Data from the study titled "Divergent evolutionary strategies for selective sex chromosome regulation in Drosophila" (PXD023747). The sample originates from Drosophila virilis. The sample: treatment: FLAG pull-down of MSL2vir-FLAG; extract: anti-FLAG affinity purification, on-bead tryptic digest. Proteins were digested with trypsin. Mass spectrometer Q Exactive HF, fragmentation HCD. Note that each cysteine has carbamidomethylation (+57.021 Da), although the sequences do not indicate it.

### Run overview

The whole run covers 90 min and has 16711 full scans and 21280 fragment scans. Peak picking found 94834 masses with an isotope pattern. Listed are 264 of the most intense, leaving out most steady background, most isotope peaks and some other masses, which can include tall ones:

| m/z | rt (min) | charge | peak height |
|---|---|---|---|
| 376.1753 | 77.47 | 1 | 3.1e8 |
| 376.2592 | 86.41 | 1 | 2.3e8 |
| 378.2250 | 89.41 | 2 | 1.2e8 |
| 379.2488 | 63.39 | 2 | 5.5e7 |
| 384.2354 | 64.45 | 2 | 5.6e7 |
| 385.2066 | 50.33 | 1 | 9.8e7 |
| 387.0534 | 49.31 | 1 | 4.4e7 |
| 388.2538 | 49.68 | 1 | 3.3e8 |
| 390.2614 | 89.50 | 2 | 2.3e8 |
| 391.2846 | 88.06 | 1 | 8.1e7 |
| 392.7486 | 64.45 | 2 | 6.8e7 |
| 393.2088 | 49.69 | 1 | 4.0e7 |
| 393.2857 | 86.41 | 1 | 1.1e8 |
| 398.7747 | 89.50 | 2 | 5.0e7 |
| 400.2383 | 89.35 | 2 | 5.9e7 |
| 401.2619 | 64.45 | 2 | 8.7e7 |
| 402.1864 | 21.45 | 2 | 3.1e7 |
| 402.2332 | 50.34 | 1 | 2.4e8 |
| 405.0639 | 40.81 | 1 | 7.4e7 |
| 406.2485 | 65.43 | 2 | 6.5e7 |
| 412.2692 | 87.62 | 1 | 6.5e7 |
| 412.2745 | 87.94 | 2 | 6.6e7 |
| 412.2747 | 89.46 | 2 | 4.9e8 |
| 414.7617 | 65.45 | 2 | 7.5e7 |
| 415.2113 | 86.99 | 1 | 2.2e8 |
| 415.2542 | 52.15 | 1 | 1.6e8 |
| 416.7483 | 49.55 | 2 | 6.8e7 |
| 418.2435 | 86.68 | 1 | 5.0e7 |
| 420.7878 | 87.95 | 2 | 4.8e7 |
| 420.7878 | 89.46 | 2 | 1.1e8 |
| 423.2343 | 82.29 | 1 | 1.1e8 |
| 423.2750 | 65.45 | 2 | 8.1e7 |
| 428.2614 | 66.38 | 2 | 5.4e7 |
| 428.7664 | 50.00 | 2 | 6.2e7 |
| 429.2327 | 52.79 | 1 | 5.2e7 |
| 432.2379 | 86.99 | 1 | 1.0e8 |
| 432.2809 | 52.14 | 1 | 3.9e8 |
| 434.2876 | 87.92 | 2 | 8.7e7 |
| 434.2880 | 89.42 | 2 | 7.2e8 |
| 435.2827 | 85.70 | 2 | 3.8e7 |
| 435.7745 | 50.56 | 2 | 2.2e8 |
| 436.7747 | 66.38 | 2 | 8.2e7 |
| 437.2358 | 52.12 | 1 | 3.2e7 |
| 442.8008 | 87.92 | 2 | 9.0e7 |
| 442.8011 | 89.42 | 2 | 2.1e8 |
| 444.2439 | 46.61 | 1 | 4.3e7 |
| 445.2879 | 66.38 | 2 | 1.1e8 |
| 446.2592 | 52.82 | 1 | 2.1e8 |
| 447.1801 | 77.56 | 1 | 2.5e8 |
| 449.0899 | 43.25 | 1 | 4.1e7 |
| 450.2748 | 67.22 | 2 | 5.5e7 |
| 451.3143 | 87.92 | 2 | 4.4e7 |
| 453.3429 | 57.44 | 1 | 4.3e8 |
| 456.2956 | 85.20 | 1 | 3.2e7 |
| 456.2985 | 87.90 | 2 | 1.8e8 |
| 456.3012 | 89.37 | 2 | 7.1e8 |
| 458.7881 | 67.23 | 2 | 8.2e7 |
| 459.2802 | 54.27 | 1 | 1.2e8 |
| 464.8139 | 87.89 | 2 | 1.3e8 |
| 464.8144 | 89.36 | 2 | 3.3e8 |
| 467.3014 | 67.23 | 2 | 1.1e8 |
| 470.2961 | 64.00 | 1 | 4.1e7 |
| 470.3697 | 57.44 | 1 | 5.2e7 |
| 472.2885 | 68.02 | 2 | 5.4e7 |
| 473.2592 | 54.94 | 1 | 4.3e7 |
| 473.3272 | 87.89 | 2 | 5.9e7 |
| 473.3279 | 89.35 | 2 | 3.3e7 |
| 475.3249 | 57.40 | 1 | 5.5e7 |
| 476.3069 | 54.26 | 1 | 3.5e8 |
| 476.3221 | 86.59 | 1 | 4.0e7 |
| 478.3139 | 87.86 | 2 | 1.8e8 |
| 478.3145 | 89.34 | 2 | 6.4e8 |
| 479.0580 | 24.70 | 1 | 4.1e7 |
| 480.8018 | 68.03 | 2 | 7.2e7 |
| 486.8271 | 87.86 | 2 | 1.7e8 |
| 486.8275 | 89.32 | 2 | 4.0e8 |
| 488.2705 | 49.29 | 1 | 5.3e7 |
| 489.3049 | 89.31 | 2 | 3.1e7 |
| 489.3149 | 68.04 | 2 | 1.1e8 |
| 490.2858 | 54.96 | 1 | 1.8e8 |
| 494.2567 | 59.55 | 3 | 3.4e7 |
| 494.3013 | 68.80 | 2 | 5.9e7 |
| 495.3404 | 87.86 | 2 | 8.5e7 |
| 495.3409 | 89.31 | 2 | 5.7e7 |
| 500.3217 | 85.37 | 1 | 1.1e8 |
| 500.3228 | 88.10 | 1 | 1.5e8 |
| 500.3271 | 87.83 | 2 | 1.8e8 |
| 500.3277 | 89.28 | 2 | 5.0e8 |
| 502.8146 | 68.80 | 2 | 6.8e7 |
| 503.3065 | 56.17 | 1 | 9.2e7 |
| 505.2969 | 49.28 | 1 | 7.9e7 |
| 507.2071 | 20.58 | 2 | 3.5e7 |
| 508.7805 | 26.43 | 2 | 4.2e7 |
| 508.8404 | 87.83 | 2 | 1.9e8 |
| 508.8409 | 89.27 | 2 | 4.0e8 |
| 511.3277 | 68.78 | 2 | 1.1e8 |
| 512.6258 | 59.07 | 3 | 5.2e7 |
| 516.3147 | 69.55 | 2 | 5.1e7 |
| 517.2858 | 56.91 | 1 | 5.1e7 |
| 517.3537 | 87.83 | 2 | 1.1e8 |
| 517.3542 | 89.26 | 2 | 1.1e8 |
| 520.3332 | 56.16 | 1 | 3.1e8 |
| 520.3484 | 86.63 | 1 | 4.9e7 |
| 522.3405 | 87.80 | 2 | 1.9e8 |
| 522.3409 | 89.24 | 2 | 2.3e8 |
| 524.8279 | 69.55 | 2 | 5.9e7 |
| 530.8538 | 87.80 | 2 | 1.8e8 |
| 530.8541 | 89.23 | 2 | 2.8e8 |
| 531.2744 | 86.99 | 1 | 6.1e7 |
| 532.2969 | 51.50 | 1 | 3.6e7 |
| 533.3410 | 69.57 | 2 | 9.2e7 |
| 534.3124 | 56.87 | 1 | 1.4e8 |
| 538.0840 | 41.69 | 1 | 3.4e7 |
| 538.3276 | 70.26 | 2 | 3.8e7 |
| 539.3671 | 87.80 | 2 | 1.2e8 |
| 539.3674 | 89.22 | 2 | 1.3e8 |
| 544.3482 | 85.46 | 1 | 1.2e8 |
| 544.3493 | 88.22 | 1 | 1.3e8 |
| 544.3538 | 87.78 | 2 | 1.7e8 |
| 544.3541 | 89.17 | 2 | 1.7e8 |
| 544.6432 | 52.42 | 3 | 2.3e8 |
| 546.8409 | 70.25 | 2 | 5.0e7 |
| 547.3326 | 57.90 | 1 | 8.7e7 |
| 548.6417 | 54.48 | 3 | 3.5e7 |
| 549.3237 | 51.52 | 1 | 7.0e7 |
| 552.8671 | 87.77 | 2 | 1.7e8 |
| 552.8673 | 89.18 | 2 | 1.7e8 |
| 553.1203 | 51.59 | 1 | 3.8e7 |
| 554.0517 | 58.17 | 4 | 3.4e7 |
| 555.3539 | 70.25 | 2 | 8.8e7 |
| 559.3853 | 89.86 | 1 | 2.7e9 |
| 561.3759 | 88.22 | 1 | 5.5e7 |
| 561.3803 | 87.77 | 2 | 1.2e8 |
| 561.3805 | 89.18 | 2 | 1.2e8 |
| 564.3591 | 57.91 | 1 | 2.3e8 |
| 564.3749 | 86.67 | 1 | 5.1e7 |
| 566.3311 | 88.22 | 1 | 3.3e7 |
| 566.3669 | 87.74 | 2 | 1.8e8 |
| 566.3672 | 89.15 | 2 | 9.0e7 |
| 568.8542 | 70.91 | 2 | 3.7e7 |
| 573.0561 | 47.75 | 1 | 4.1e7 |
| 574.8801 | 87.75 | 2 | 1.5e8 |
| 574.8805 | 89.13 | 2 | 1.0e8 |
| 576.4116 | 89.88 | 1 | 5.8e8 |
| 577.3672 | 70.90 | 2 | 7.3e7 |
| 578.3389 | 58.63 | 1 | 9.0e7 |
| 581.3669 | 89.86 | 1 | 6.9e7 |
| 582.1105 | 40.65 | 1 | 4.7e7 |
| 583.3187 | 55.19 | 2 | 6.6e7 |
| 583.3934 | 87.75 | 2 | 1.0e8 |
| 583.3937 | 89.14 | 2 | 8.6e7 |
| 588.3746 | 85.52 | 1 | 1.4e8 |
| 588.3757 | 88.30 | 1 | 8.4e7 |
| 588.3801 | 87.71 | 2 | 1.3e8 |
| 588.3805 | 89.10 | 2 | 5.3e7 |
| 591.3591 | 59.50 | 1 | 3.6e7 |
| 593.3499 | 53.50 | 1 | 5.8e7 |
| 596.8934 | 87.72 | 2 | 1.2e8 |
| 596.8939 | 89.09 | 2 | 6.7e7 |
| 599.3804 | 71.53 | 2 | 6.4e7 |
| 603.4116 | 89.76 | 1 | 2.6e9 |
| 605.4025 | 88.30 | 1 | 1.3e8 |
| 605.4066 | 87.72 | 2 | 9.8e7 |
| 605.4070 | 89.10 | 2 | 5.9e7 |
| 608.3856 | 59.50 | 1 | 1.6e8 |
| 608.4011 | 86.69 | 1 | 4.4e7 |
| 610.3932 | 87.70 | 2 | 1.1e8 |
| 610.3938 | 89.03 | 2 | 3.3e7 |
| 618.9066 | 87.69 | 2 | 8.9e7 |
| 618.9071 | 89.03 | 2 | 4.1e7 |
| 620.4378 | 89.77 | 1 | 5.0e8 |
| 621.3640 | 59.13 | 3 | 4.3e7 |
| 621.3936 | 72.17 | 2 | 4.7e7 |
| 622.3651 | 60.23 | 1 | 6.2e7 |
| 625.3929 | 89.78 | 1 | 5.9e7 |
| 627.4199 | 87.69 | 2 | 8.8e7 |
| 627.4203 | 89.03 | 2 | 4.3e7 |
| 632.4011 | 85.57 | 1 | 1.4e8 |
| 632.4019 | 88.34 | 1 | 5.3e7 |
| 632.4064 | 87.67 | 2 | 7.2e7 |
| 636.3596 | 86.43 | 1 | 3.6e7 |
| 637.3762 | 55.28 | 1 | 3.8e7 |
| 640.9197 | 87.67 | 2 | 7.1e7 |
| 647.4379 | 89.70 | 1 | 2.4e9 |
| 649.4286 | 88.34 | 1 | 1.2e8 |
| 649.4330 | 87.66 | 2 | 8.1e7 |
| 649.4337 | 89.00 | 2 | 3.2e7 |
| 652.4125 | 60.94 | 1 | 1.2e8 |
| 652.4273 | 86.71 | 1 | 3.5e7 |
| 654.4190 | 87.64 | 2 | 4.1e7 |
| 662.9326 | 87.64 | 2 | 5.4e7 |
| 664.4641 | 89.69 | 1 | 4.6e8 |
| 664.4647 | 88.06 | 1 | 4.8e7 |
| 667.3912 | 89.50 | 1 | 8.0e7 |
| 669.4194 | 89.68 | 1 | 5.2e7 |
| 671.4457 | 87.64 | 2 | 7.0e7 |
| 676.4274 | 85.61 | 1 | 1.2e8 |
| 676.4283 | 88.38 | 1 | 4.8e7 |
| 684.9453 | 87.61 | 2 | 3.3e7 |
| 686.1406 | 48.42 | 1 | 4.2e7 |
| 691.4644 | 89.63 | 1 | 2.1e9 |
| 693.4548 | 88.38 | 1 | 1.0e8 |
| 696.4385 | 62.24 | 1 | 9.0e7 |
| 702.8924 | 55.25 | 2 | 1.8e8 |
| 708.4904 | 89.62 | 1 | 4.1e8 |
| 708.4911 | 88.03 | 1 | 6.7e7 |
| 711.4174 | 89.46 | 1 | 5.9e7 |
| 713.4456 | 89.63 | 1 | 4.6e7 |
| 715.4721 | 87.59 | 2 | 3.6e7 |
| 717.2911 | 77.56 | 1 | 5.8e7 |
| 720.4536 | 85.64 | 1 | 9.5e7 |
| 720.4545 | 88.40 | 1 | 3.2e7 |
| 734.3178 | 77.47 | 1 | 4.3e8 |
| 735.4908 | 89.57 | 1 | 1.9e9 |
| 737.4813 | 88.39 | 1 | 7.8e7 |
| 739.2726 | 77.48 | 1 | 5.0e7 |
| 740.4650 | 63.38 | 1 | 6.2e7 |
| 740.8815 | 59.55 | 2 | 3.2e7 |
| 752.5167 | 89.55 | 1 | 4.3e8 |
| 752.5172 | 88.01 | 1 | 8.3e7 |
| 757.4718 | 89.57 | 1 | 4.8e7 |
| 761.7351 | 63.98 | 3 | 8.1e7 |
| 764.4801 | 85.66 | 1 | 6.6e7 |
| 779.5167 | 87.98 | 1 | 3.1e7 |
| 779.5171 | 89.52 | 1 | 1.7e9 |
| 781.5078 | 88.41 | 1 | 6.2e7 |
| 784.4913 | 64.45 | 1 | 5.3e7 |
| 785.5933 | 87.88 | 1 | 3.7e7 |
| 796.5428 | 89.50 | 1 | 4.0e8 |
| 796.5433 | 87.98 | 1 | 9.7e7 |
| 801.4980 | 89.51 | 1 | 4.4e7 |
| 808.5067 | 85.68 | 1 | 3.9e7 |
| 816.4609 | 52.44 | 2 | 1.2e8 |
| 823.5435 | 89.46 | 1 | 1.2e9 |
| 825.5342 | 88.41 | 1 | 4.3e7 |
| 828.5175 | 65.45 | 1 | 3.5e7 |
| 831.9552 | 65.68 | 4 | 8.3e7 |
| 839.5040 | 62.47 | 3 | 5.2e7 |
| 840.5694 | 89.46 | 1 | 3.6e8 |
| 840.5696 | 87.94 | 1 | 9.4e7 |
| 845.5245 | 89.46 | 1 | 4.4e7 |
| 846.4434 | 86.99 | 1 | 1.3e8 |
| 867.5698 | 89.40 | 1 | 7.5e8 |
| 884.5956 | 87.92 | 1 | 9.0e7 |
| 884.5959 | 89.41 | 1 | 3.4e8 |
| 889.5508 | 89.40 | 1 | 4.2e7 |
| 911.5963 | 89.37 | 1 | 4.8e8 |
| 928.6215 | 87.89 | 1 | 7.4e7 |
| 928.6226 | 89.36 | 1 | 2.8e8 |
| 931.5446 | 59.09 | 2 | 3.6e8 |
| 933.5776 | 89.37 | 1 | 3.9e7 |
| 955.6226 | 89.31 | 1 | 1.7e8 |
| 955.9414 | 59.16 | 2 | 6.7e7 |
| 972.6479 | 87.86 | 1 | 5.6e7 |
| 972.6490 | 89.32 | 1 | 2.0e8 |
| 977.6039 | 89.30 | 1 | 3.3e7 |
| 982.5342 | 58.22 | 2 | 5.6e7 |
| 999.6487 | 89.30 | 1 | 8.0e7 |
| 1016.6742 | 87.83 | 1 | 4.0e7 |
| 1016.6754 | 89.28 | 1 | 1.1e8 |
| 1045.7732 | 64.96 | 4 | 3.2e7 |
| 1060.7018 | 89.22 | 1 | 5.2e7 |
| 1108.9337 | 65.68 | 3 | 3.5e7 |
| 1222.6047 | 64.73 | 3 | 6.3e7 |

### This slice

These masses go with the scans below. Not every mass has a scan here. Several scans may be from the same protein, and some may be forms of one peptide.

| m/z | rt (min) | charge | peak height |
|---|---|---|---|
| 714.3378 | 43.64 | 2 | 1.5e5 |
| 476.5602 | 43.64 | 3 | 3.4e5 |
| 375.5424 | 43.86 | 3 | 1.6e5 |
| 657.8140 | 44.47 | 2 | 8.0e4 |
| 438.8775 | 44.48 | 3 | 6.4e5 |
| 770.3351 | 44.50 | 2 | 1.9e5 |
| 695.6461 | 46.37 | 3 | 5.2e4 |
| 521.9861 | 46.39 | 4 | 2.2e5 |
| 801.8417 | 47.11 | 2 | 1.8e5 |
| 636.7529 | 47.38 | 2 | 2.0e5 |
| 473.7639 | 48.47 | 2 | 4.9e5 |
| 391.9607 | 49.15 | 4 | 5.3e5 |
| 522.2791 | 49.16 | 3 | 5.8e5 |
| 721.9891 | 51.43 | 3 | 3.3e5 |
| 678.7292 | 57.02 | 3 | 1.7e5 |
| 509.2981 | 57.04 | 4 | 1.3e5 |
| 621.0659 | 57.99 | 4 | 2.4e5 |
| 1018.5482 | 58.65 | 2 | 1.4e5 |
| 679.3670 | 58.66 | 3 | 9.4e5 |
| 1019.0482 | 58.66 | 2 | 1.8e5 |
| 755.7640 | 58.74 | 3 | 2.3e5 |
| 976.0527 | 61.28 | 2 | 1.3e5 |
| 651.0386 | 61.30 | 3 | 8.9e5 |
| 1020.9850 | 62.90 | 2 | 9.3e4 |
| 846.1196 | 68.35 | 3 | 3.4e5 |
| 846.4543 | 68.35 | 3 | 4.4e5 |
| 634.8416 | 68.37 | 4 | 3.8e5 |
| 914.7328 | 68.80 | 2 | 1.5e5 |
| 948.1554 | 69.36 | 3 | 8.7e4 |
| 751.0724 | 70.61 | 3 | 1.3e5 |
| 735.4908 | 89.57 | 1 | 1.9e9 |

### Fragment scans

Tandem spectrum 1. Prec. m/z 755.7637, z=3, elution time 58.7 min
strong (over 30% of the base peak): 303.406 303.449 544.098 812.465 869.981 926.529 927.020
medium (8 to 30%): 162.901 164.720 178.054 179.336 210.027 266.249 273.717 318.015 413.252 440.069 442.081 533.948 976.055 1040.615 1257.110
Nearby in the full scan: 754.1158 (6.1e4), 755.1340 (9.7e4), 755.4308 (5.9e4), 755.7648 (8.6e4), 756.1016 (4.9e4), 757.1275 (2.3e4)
Proposed peptide: GQKVLDTGSPIRIPVGAETLGR as its M+1 isotope
P(correct): 60%
Source protein: ATP synthase subunit beta (DVIR88_6g0010, D0Z794), if the peptide is right
Assignments: 413.252 b4+; 812.465 y16++; 869.981 y17++; 926.529 y18++; 976.055 y19++

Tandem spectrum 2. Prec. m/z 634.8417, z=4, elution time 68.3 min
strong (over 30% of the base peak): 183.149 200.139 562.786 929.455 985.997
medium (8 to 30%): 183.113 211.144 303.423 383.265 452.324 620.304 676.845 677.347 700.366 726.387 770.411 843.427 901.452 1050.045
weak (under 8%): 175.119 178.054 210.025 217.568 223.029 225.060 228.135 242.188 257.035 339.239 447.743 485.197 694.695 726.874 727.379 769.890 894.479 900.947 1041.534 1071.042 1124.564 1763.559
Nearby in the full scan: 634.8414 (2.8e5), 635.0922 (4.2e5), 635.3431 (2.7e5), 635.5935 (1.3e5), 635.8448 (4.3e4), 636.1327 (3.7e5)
Proposed peptide: NIPIKLGDFSVIDTEFSSIRER
P(correct): 99%
Source protein: Uncharacterized protein, isoform A (Dvir\GJ15970, B4MAS6)
Assignments: 175.119 y1+; 183.149 int IP-CO; 200.139 a2+; 211.144 int IP; 228.135 b2+; 242.188 int IK; 339.239 int PIK; 447.743 y7++; 452.324 int IPIK; 562.786 y9++; 620.304 y10++; 676.845 y11++; 677.347 y11++ M+1; 700.366 y18+++; 726.387 y12++; 769.890 y13++; 770.411 y20+++; 843.427 y14++; 894.479 y7+; 900.947 y15++; 929.455 y16++; 985.997 y17++; 1041.534 y18-NH3++; 1050.045 y18++; 1124.564 y9+

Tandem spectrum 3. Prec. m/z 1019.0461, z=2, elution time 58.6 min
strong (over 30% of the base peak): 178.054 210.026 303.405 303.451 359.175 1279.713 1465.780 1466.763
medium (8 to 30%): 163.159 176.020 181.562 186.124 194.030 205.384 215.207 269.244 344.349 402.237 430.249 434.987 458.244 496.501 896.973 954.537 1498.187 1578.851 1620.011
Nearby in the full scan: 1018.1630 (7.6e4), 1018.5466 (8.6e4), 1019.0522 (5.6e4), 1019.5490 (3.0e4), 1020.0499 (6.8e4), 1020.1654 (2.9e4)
Proposed peptide: IMNVIGEPIDERGPIPSAK as its M+1 isotope
P(correct): 90%
Source protein: ATP synthase subunit beta (DVIR88_6g0010, D0Z794)
Assignments: 359.175 b3+; 402.237 y4+; 430.249 a4+; 458.244 b4+; 954.537 y9+; 1279.713 y12+; 1465.780 y14+; 1578.851 y15+

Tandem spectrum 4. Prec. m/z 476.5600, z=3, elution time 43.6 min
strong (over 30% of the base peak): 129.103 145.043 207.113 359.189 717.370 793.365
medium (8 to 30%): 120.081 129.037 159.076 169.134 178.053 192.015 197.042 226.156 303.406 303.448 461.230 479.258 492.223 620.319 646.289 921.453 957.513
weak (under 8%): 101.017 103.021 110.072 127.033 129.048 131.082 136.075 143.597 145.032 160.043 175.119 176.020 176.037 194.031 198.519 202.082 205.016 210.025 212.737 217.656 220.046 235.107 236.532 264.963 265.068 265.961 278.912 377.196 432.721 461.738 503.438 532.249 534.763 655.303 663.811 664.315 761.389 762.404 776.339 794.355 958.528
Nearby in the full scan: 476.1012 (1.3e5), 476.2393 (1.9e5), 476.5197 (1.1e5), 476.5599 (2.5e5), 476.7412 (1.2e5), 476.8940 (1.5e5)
Proposed peptide: TGSNFKFNNNER
P(correct): 99%
Source protein: Uncharacterized protein (Dvir\GJ16145, A0A0Q9WLR2)
Assignments: 120.081 imm(F); 131.082 a2+; 159.076 b2+; 175.119 y1+; 461.230 y7++; 532.249 y4+; 534.763 y8++; 646.289 y5+; 655.303 y11-NH3++; 663.811 y11++; 664.315 y11++ M+1; 776.339 y6-NH3+; 793.365 y6+; 921.453 y7+

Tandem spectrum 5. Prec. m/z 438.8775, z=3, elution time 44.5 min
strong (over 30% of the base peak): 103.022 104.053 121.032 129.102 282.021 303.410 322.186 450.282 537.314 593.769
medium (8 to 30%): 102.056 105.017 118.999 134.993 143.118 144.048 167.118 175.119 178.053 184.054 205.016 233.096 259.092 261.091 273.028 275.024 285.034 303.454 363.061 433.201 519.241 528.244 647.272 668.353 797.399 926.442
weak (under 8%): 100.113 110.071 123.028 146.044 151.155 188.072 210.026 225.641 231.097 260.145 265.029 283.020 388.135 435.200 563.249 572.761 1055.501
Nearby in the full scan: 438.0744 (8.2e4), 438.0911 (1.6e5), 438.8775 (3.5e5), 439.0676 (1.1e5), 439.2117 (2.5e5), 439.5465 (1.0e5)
Proposed peptide: KMEEEM[Oxidation]AKFR
P(correct): 99%
Source protein: Uncharacterized protein, isoform A (Dvir\GJ15970, B4MAS6)
Assignments: 102.056 imm(E); 104.053 imm(M); 175.119 y1+; 225.641 y3++; 260.145 b2+; 322.186 y2+; 388.135 int EEE; 433.201 precursor-NH3+++; 450.282 y3+; 519.241 y8-H2O++; 528.244 y8++; 593.769 y9++; 647.272 b5+; 668.353 y5+; 797.399 y6+; 926.442 y7+; 1055.501 y8+

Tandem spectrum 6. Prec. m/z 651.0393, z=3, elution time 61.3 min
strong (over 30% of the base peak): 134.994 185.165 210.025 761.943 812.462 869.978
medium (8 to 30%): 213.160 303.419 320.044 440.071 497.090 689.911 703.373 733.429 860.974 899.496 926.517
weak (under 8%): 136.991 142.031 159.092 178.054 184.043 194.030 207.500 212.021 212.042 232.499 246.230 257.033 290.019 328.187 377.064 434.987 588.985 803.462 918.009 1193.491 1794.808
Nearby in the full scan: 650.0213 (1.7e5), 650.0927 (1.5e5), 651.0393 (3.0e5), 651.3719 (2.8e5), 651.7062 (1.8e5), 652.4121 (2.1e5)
Proposed peptide: VLDTGSPIRIPVGAETLGR
P(correct): 90%
Source protein: ATP synthase subunit beta (DVIR88_6g0010, D0Z794)
Assignments: 185.165 a2+; 213.160 b2+; 328.187 b3+; 689.911 y13++; 703.373 y7+; 733.429 y14++; 761.943 y15++; 803.462 y16-H2O++; 812.462 y16++; 860.974 y17-H2O++; 869.978 y17++; 899.496 y9+; 918.009 y18-NH3++; 926.517 y18++

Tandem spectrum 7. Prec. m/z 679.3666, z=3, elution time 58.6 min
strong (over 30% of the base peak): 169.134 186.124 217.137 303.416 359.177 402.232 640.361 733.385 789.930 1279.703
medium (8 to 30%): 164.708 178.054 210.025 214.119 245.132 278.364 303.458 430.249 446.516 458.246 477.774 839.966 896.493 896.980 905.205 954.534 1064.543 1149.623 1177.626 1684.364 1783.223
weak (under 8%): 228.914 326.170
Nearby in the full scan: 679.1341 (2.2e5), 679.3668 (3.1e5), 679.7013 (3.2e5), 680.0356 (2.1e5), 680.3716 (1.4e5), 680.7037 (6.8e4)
Proposed peptide: IMNVIGEPIDERGPIPSAK
P(correct): 90%
Source protein: ATP synthase subunit beta (DVIR88_6g0010, D0Z794)
Assignments: 186.124 int NV-CO; 214.119 int NV; 217.137 a2+; 245.132 b2+; 326.170 int PID; 359.177 b3+; 402.232 y4+; 430.249 a4+; 458.246 b4+; 477.774 y9++; 640.361 y12++; 733.385 y14++; 789.930 y15++; 896.493 y17++; 954.534 y9+; 1064.543 b10-H2O+; 1279.703 y12+

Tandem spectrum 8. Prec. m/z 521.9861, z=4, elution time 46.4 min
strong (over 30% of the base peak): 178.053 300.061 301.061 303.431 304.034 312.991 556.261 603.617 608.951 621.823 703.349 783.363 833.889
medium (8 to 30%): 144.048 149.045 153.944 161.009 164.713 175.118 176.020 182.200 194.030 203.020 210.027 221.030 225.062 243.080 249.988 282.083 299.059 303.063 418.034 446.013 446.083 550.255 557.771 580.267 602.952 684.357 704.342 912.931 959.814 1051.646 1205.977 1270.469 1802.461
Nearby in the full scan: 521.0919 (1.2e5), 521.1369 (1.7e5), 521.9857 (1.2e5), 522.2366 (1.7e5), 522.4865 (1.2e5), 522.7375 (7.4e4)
Proposed peptide: [Acetyl]-SMSATCYKCNRPGHFAR
P(correct): 99%
Source protein: CCHC-type domain-containing protein (Dvir\GJ25682, A0A0Q9W3E3)
Assignments: 175.118 y1+; 243.080 b2-H2O+; 556.261 y13+++; 557.771 y9++; 608.951 y15+++; 621.823 y10++; 684.357 y6+; 703.349 y11++; 783.363 y12++; 833.889 y13++; 912.931 y15++

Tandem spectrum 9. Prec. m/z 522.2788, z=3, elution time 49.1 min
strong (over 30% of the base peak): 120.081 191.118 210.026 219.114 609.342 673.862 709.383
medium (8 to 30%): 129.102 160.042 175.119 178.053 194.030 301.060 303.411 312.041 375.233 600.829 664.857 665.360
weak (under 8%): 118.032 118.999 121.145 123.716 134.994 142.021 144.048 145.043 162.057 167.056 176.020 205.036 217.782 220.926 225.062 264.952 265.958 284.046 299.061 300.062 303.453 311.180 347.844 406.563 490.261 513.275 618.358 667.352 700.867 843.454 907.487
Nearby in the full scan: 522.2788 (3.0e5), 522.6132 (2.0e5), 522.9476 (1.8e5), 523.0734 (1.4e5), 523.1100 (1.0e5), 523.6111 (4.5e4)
Proposed peptide: FAEPGRAFAKDSIR
P(correct): 99%
Source protein: Protein transport protein Sec61 gamma-2 subunit (Dvir\GJ16006, B4MAY8)
Assignments: 120.081 imm(F); 175.119 y1+; 191.118 a2+; 219.114 b2+; 375.233 y3+; 406.563 y11+++; 490.261 y4+; 600.829 y11-NH3++; 609.342 y11++; 618.358 y5+; 664.857 y12-H2O++; 673.862 y12++; 700.867 y13-NH3++; 709.383 y13++

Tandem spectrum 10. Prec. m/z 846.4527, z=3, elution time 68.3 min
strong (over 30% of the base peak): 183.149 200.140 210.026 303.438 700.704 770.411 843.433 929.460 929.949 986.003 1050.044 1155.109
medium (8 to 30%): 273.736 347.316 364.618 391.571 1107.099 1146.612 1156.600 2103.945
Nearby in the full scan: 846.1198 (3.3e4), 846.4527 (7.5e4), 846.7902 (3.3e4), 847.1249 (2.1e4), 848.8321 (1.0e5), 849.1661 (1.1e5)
Proposed peptide: NIPIKLGDFSVIDTEFSSIRER as its M+1 isotope
P(correct): 60%
Source protein: Uncharacterized protein, isoform A (Dvir\GJ15970, B4MAS6), if the peptide is right
Assignments: 200.140 a2+; 770.411 y20+++; 843.433 y14++; 929.460 y16++; 986.003 y17++; 1050.044 y18++; 1146.612 y20-NH3++; 1155.109 y20++

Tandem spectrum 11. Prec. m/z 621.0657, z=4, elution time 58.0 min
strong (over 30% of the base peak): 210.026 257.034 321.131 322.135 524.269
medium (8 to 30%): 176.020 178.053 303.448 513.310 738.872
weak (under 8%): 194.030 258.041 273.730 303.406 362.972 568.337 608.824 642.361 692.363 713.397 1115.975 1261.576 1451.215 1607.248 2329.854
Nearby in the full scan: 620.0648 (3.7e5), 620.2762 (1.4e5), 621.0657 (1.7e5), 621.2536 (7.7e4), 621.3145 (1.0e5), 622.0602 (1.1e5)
Proposed peptide: SKPKLQLEYEMEYEAEAVPAR
P(correct): 90%
Source protein: Protein MAK16 homolog (Dvir\GJ15389, B4MD95)
Assignments: 513.310 y5+; 608.824 b10++; 642.361 y6+; 713.397 y7+; 738.872 b12++

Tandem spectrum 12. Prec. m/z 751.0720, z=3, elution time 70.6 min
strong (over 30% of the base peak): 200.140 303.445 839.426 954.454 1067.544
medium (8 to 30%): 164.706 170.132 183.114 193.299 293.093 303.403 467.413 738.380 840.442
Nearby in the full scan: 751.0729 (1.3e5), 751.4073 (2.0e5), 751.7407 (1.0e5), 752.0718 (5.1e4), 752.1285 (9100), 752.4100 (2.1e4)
Proposed peptide: NIPIKLGDFSVIDTEFSSIR
P(correct): 60%
Source protein: Uncharacterized protein, isoform A (Dvir\GJ15970, B4MAS6), if the peptide is right
Assignments: 200.140 a2+; 738.380 y6+; 839.426 y7+; 954.454 y8+; 1067.544 y9+

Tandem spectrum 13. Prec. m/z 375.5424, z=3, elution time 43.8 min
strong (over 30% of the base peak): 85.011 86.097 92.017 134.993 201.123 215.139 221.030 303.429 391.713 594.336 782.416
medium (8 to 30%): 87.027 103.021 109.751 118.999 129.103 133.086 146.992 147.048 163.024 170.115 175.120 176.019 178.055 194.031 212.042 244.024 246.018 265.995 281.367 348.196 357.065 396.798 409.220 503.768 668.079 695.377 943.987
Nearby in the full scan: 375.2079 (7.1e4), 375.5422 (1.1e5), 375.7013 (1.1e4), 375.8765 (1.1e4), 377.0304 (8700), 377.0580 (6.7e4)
Proposed peptide: VELSTGKYAR as its M+1 isotope
P(correct): 99%
Source protein: Uncharacterized protein (Dvir\GJ17569, A0A0Q9WAP7)
Assignments: 86.097 imm(L/I); 175.120 y1+; 201.123 a2+; 348.196 y6++; 391.713 y7++; 409.220 y3+; 503.768 y9-H2O++; 594.336 y5+; 782.416 y7+

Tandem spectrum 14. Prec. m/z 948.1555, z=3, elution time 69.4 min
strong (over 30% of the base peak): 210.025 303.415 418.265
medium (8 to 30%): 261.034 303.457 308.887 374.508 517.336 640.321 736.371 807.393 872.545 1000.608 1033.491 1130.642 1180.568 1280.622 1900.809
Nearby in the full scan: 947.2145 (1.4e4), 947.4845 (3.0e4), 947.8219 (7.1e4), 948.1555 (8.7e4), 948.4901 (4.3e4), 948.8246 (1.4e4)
Proposed peptide: TSPIHAEAPEFVDMSVEQEILVTGIK as its M+2 isotope
P(correct): 90%
Source protein: ATP synthase subunit beta (DVIR88_6g0010, D0Z794)
Assignments: 418.265 y4+; 517.336 y5+; 640.321 b12++; 736.371 b7+; 807.393 b8+; 872.545 y8+; 1000.608 y9+; 1033.491 b10+; 1180.568 b11+

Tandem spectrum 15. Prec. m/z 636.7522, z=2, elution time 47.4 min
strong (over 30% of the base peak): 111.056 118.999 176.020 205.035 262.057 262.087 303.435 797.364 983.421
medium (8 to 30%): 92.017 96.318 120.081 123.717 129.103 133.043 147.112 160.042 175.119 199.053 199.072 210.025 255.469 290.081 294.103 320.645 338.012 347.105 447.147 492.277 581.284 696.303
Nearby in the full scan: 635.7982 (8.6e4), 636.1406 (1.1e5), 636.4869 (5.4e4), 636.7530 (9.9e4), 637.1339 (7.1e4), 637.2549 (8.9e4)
Proposed peptide: not identified

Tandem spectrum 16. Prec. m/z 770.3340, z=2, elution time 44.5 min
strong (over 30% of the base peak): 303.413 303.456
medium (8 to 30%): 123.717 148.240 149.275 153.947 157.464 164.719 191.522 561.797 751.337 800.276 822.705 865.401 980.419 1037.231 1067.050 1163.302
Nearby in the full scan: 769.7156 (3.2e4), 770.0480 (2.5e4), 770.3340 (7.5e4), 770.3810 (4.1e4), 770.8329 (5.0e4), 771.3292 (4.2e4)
Proposed peptide: SMNNIDNGYNNQR
P(correct): 90%
Source protein: Uncharacterized protein (Dvir\GJ16145, A0A0Q9WLR2)
Assignments: 751.337 y6+; 865.401 y7+; 980.419 y8+

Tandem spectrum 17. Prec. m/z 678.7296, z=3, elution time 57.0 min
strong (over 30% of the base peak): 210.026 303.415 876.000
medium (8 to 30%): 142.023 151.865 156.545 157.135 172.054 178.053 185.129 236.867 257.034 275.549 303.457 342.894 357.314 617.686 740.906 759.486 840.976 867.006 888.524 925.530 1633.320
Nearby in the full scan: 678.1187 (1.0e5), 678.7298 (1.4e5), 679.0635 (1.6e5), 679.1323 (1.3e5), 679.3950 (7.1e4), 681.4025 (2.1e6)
Proposed peptide: ALVAAKIDNHIEKELLTR
P(correct): 90%
Source protein: Protein MAK16 homolog (Dvir\GJ15389, B4MD95)
Assignments: 157.135 a2+; 185.129 b2+; 740.906 y12++; 759.486 y6+; 867.006 y15-H2O++; 876.000 y15++; 888.524 y7+; 925.530 y16++

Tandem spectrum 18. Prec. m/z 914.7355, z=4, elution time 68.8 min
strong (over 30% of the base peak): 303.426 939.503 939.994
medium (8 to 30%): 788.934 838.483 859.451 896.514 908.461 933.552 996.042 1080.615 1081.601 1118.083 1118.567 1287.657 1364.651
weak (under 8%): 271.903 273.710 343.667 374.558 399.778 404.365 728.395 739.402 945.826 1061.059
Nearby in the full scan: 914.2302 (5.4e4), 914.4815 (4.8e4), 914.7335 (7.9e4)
Proposed peptide: KLIQTYSVFPNQDEISDVVVQPYNSMLTLRR as its M+2 isotope
P(correct): 90%
Source protein: Tubulin gamma chain (Dvir\GJ17947, A0A0Q9VZ69)
Assignments: 739.402 y12++; 788.934 y13++; 838.483 y14++; 933.552 b8+; 939.503 y16++; 996.042 y17++; 1080.615 b9+; 1118.083 y19++; 1287.657 y22++

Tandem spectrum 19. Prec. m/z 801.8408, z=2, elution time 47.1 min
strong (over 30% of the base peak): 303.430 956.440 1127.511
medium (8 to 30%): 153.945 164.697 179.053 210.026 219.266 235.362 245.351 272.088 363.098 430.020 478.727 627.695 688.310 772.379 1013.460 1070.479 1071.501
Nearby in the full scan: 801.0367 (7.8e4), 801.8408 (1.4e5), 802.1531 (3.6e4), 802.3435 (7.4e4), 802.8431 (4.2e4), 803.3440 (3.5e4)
Proposed peptide: DCSLGGGPGGGGPGGGGMR
P(correct): 90%
Source protein: CCHC-type domain-containing protein (Dvir\GJ25682, A0A0Q9W3E3)
Assignments: 363.098 b3+; 478.727 y12++; 688.310 y8+; 956.440 y12+; 1013.460 y13+; 1070.479 y14+; 1127.511 y15+

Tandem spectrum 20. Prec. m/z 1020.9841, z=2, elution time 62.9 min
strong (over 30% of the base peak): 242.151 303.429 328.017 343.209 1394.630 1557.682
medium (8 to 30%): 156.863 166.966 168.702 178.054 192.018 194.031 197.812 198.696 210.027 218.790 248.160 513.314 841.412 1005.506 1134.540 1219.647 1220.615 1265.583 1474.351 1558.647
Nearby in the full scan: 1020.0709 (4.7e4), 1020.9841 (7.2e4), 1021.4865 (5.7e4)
Proposed peptide: LQLEYEMEYEAEAVPAR
P(correct): 99%
Source protein: Protein MAK16 homolog (Dvir\GJ15389, B4MD95)
Assignments: 242.151 b2+; 343.209 y3+; 513.314 y5+; 1005.506 y9+; 1134.540 y10+; 1265.583 y11+; 1394.630 y12+; 1557.682 y13+

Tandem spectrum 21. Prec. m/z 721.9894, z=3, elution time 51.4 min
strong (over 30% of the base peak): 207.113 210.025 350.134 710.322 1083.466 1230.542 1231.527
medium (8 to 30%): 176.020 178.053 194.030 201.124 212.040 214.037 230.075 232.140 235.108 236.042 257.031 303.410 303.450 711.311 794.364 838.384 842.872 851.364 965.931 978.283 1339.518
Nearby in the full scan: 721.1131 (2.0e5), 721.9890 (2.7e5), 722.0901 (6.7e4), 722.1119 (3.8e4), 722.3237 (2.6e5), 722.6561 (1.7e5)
Proposed peptide: YADIDNNKFGGMQSNNYGR
P(correct): 90%
Source protein: Uncharacterized protein (Dvir\GJ16145, A0A0Q9WLR2)
Assignments: 207.113 a2+; 232.140 y2+; 235.108 b2+; 350.134 b3+; 710.322 y6+; 838.384 y7+; 842.872 y15-NH3++; 851.364 y15++; 1083.466 y10+; 1230.542 y11+

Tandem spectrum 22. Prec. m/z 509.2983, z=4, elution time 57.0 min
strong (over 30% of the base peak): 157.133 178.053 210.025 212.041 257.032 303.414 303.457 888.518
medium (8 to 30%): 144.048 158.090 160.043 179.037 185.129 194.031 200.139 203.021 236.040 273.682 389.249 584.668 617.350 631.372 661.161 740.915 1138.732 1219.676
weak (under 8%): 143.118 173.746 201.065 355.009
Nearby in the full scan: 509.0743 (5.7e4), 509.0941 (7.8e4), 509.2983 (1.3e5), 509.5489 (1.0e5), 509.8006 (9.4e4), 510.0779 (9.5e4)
The same neutral mass as scan 17, in a different charge state and at about the same time. Recurring here: that scan's b2+, y7+ and y12++.
Proposed peptide: ALVAAKIDNHIEKELLTR
P(correct): 90%
Source protein: Protein MAK16 homolog (Dvir\GJ15389, B4MD95)
Assignments: 157.133 a2+; 158.090 y1-NH3+; 185.129 b2+; 389.249 y3+; 617.350 y16+++; 631.372 y5+; 740.915 y12++; 888.518 y7+

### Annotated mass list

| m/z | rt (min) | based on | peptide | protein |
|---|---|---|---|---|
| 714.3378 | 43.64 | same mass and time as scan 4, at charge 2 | TGSNFKFNNNER | Uncharacterized protein (A0A0Q9WLR2) |
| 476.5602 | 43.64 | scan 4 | TGSNFKFNNNER | Uncharacterized protein (A0A0Q9WLR2) |
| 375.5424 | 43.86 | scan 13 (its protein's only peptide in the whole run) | VELSTGKYAR as its M+1 isotope | Uncharacterized protein (A0A0Q9WAP7) (rests on one peptide) |
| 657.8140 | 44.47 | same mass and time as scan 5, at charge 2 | KMEEEM[Oxidation]AKFR | Uncharacterized protein, isoform A (B4MAS6) |
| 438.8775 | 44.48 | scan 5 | KMEEEM[Oxidation]AKFR | Uncharacterized protein, isoform A (B4MAS6) |
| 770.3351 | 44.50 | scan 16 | SMNNIDNGYNNQR | Uncharacterized protein (A0A0Q9WLR2) |
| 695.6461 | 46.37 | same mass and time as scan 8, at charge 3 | [Acetyl]-SMSATCYKCNRPGHFAR | CCHC-type domain-containing protein (A0A0Q9W3E3) |
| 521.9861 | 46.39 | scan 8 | [Acetyl]-SMSATCYKCNRPGHFAR | CCHC-type domain-containing protein (A0A0Q9W3E3) |
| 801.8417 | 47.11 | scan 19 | DCSLGGGPGGGGPGGGGMR | CCHC-type domain-containing protein (A0A0Q9W3E3) |
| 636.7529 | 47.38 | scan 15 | unlabelled | - |
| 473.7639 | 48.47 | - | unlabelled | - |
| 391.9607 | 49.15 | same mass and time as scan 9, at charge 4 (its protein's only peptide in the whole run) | FAEPGRAFAKDSIR | Protein transport protein Sec61 gamma-2 subunit (B4MAY8) (rests on one peptide) |
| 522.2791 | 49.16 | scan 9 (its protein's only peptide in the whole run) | FAEPGRAFAKDSIR | Protein transport protein Sec61 gamma-2 subunit (B4MAY8) (rests on one peptide) |
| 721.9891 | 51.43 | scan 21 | YADIDNNKFGGMQSNNYGR | Uncharacterized protein (A0A0Q9WLR2) |
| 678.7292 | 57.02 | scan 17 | ALVAAKIDNHIEKELLTR | Protein MAK16 homolog (B4MD95) |
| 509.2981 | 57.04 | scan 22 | ALVAAKIDNHIEKELLTR | Protein MAK16 homolog (B4MD95) |
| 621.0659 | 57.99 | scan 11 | SKPKLQLEYEMEYEAEAVPAR | Protein MAK16 homolog (B4MD95) |
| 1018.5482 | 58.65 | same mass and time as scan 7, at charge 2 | IMNVIGEPIDERGPIPSAK | ATP synthase subunit beta (D0Z794) |
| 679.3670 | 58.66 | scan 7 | IMNVIGEPIDERGPIPSAK | ATP synthase subunit beta (D0Z794) |
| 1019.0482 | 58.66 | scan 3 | IMNVIGEPIDERGPIPSAK as its M+1 isotope | ATP synthase subunit beta (D0Z794) |
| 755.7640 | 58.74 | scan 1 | GQKVLDTGSPIRIPVGAETLGR as its M+1 isotope (uncertain) | ATP synthase subunit beta (D0Z794), if the peptide is right |
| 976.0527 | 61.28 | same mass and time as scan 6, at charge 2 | VLDTGSPIRIPVGAETLGR | ATP synthase subunit beta (D0Z794) |
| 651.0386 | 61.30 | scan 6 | VLDTGSPIRIPVGAETLGR | ATP synthase subunit beta (D0Z794) |
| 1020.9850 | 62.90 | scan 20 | LQLEYEMEYEAEAVPAR | Protein MAK16 homolog (B4MD95) |
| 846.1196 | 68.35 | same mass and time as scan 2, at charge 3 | NIPIKLGDFSVIDTEFSSIRER | Uncharacterized protein, isoform A (B4MAS6) |
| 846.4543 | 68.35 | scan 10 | NIPIKLGDFSVIDTEFSSIRER as its M+1 isotope (uncertain) | Uncharacterized protein, isoform A (B4MAS6), if the peptide is right |
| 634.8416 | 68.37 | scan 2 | NIPIKLGDFSVIDTEFSSIRER | Uncharacterized protein, isoform A (B4MAS6) |
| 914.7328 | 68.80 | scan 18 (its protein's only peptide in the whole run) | KLIQTYSVFPNQDEISDVVVQPYNSMLTLRR as its M+2 isotope | Tubulin gamma chain (A0A0Q9VZ69) (rests on one peptide) |
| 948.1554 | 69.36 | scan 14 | TSPIHAEAPEFVDMSVEQEILVTGIK as its M+2 isotope | ATP synthase subunit beta (D0Z794) |
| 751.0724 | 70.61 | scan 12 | NIPIKLGDFSVIDTEFSSIR (uncertain) | Uncharacterized protein, isoform A (B4MAS6), if the peptide is right |
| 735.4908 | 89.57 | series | probably a PEG-type polymer or detergent, one of a series 44.026 Da apart in neutral mass | - |

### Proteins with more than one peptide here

- Scans 2 and 5: 2 peptides of Uncharacterized protein, isoform A (Dvir\GJ15970, B4MAS6). These scans cover residues 8-29 and 36-45 of its 193 residues. Scans 10 and 12 may belong here too.
- Scans 3, 6, 7 and 14: 3 peptides of ATP synthase subunit beta (DVIR88_6g0010, D0Z794). These scans cover residues 123-186 of its 526 residues. Scan 1 may belong here too.
- Scans 4, 16 and 21: 3 peptides of Uncharacterized protein (Dvir\GJ16145, A0A0Q9WLR2). These scans cover residues 64-95 and 264-275 of its 838 residues.
- Scans 8 and 19: 2 peptides of CCHC-type domain-containing protein (Dvir\GJ25682, A0A0Q9W3E3). These scans cover residues 2-37 of its 165 residues.
- Scans 11, 17, 20 and 22: 3 peptides of Protein MAK16 homolog (Dvir\GJ15389, B4MD95). These scans cover residues 151-168 and 323-343 of its 348 residues.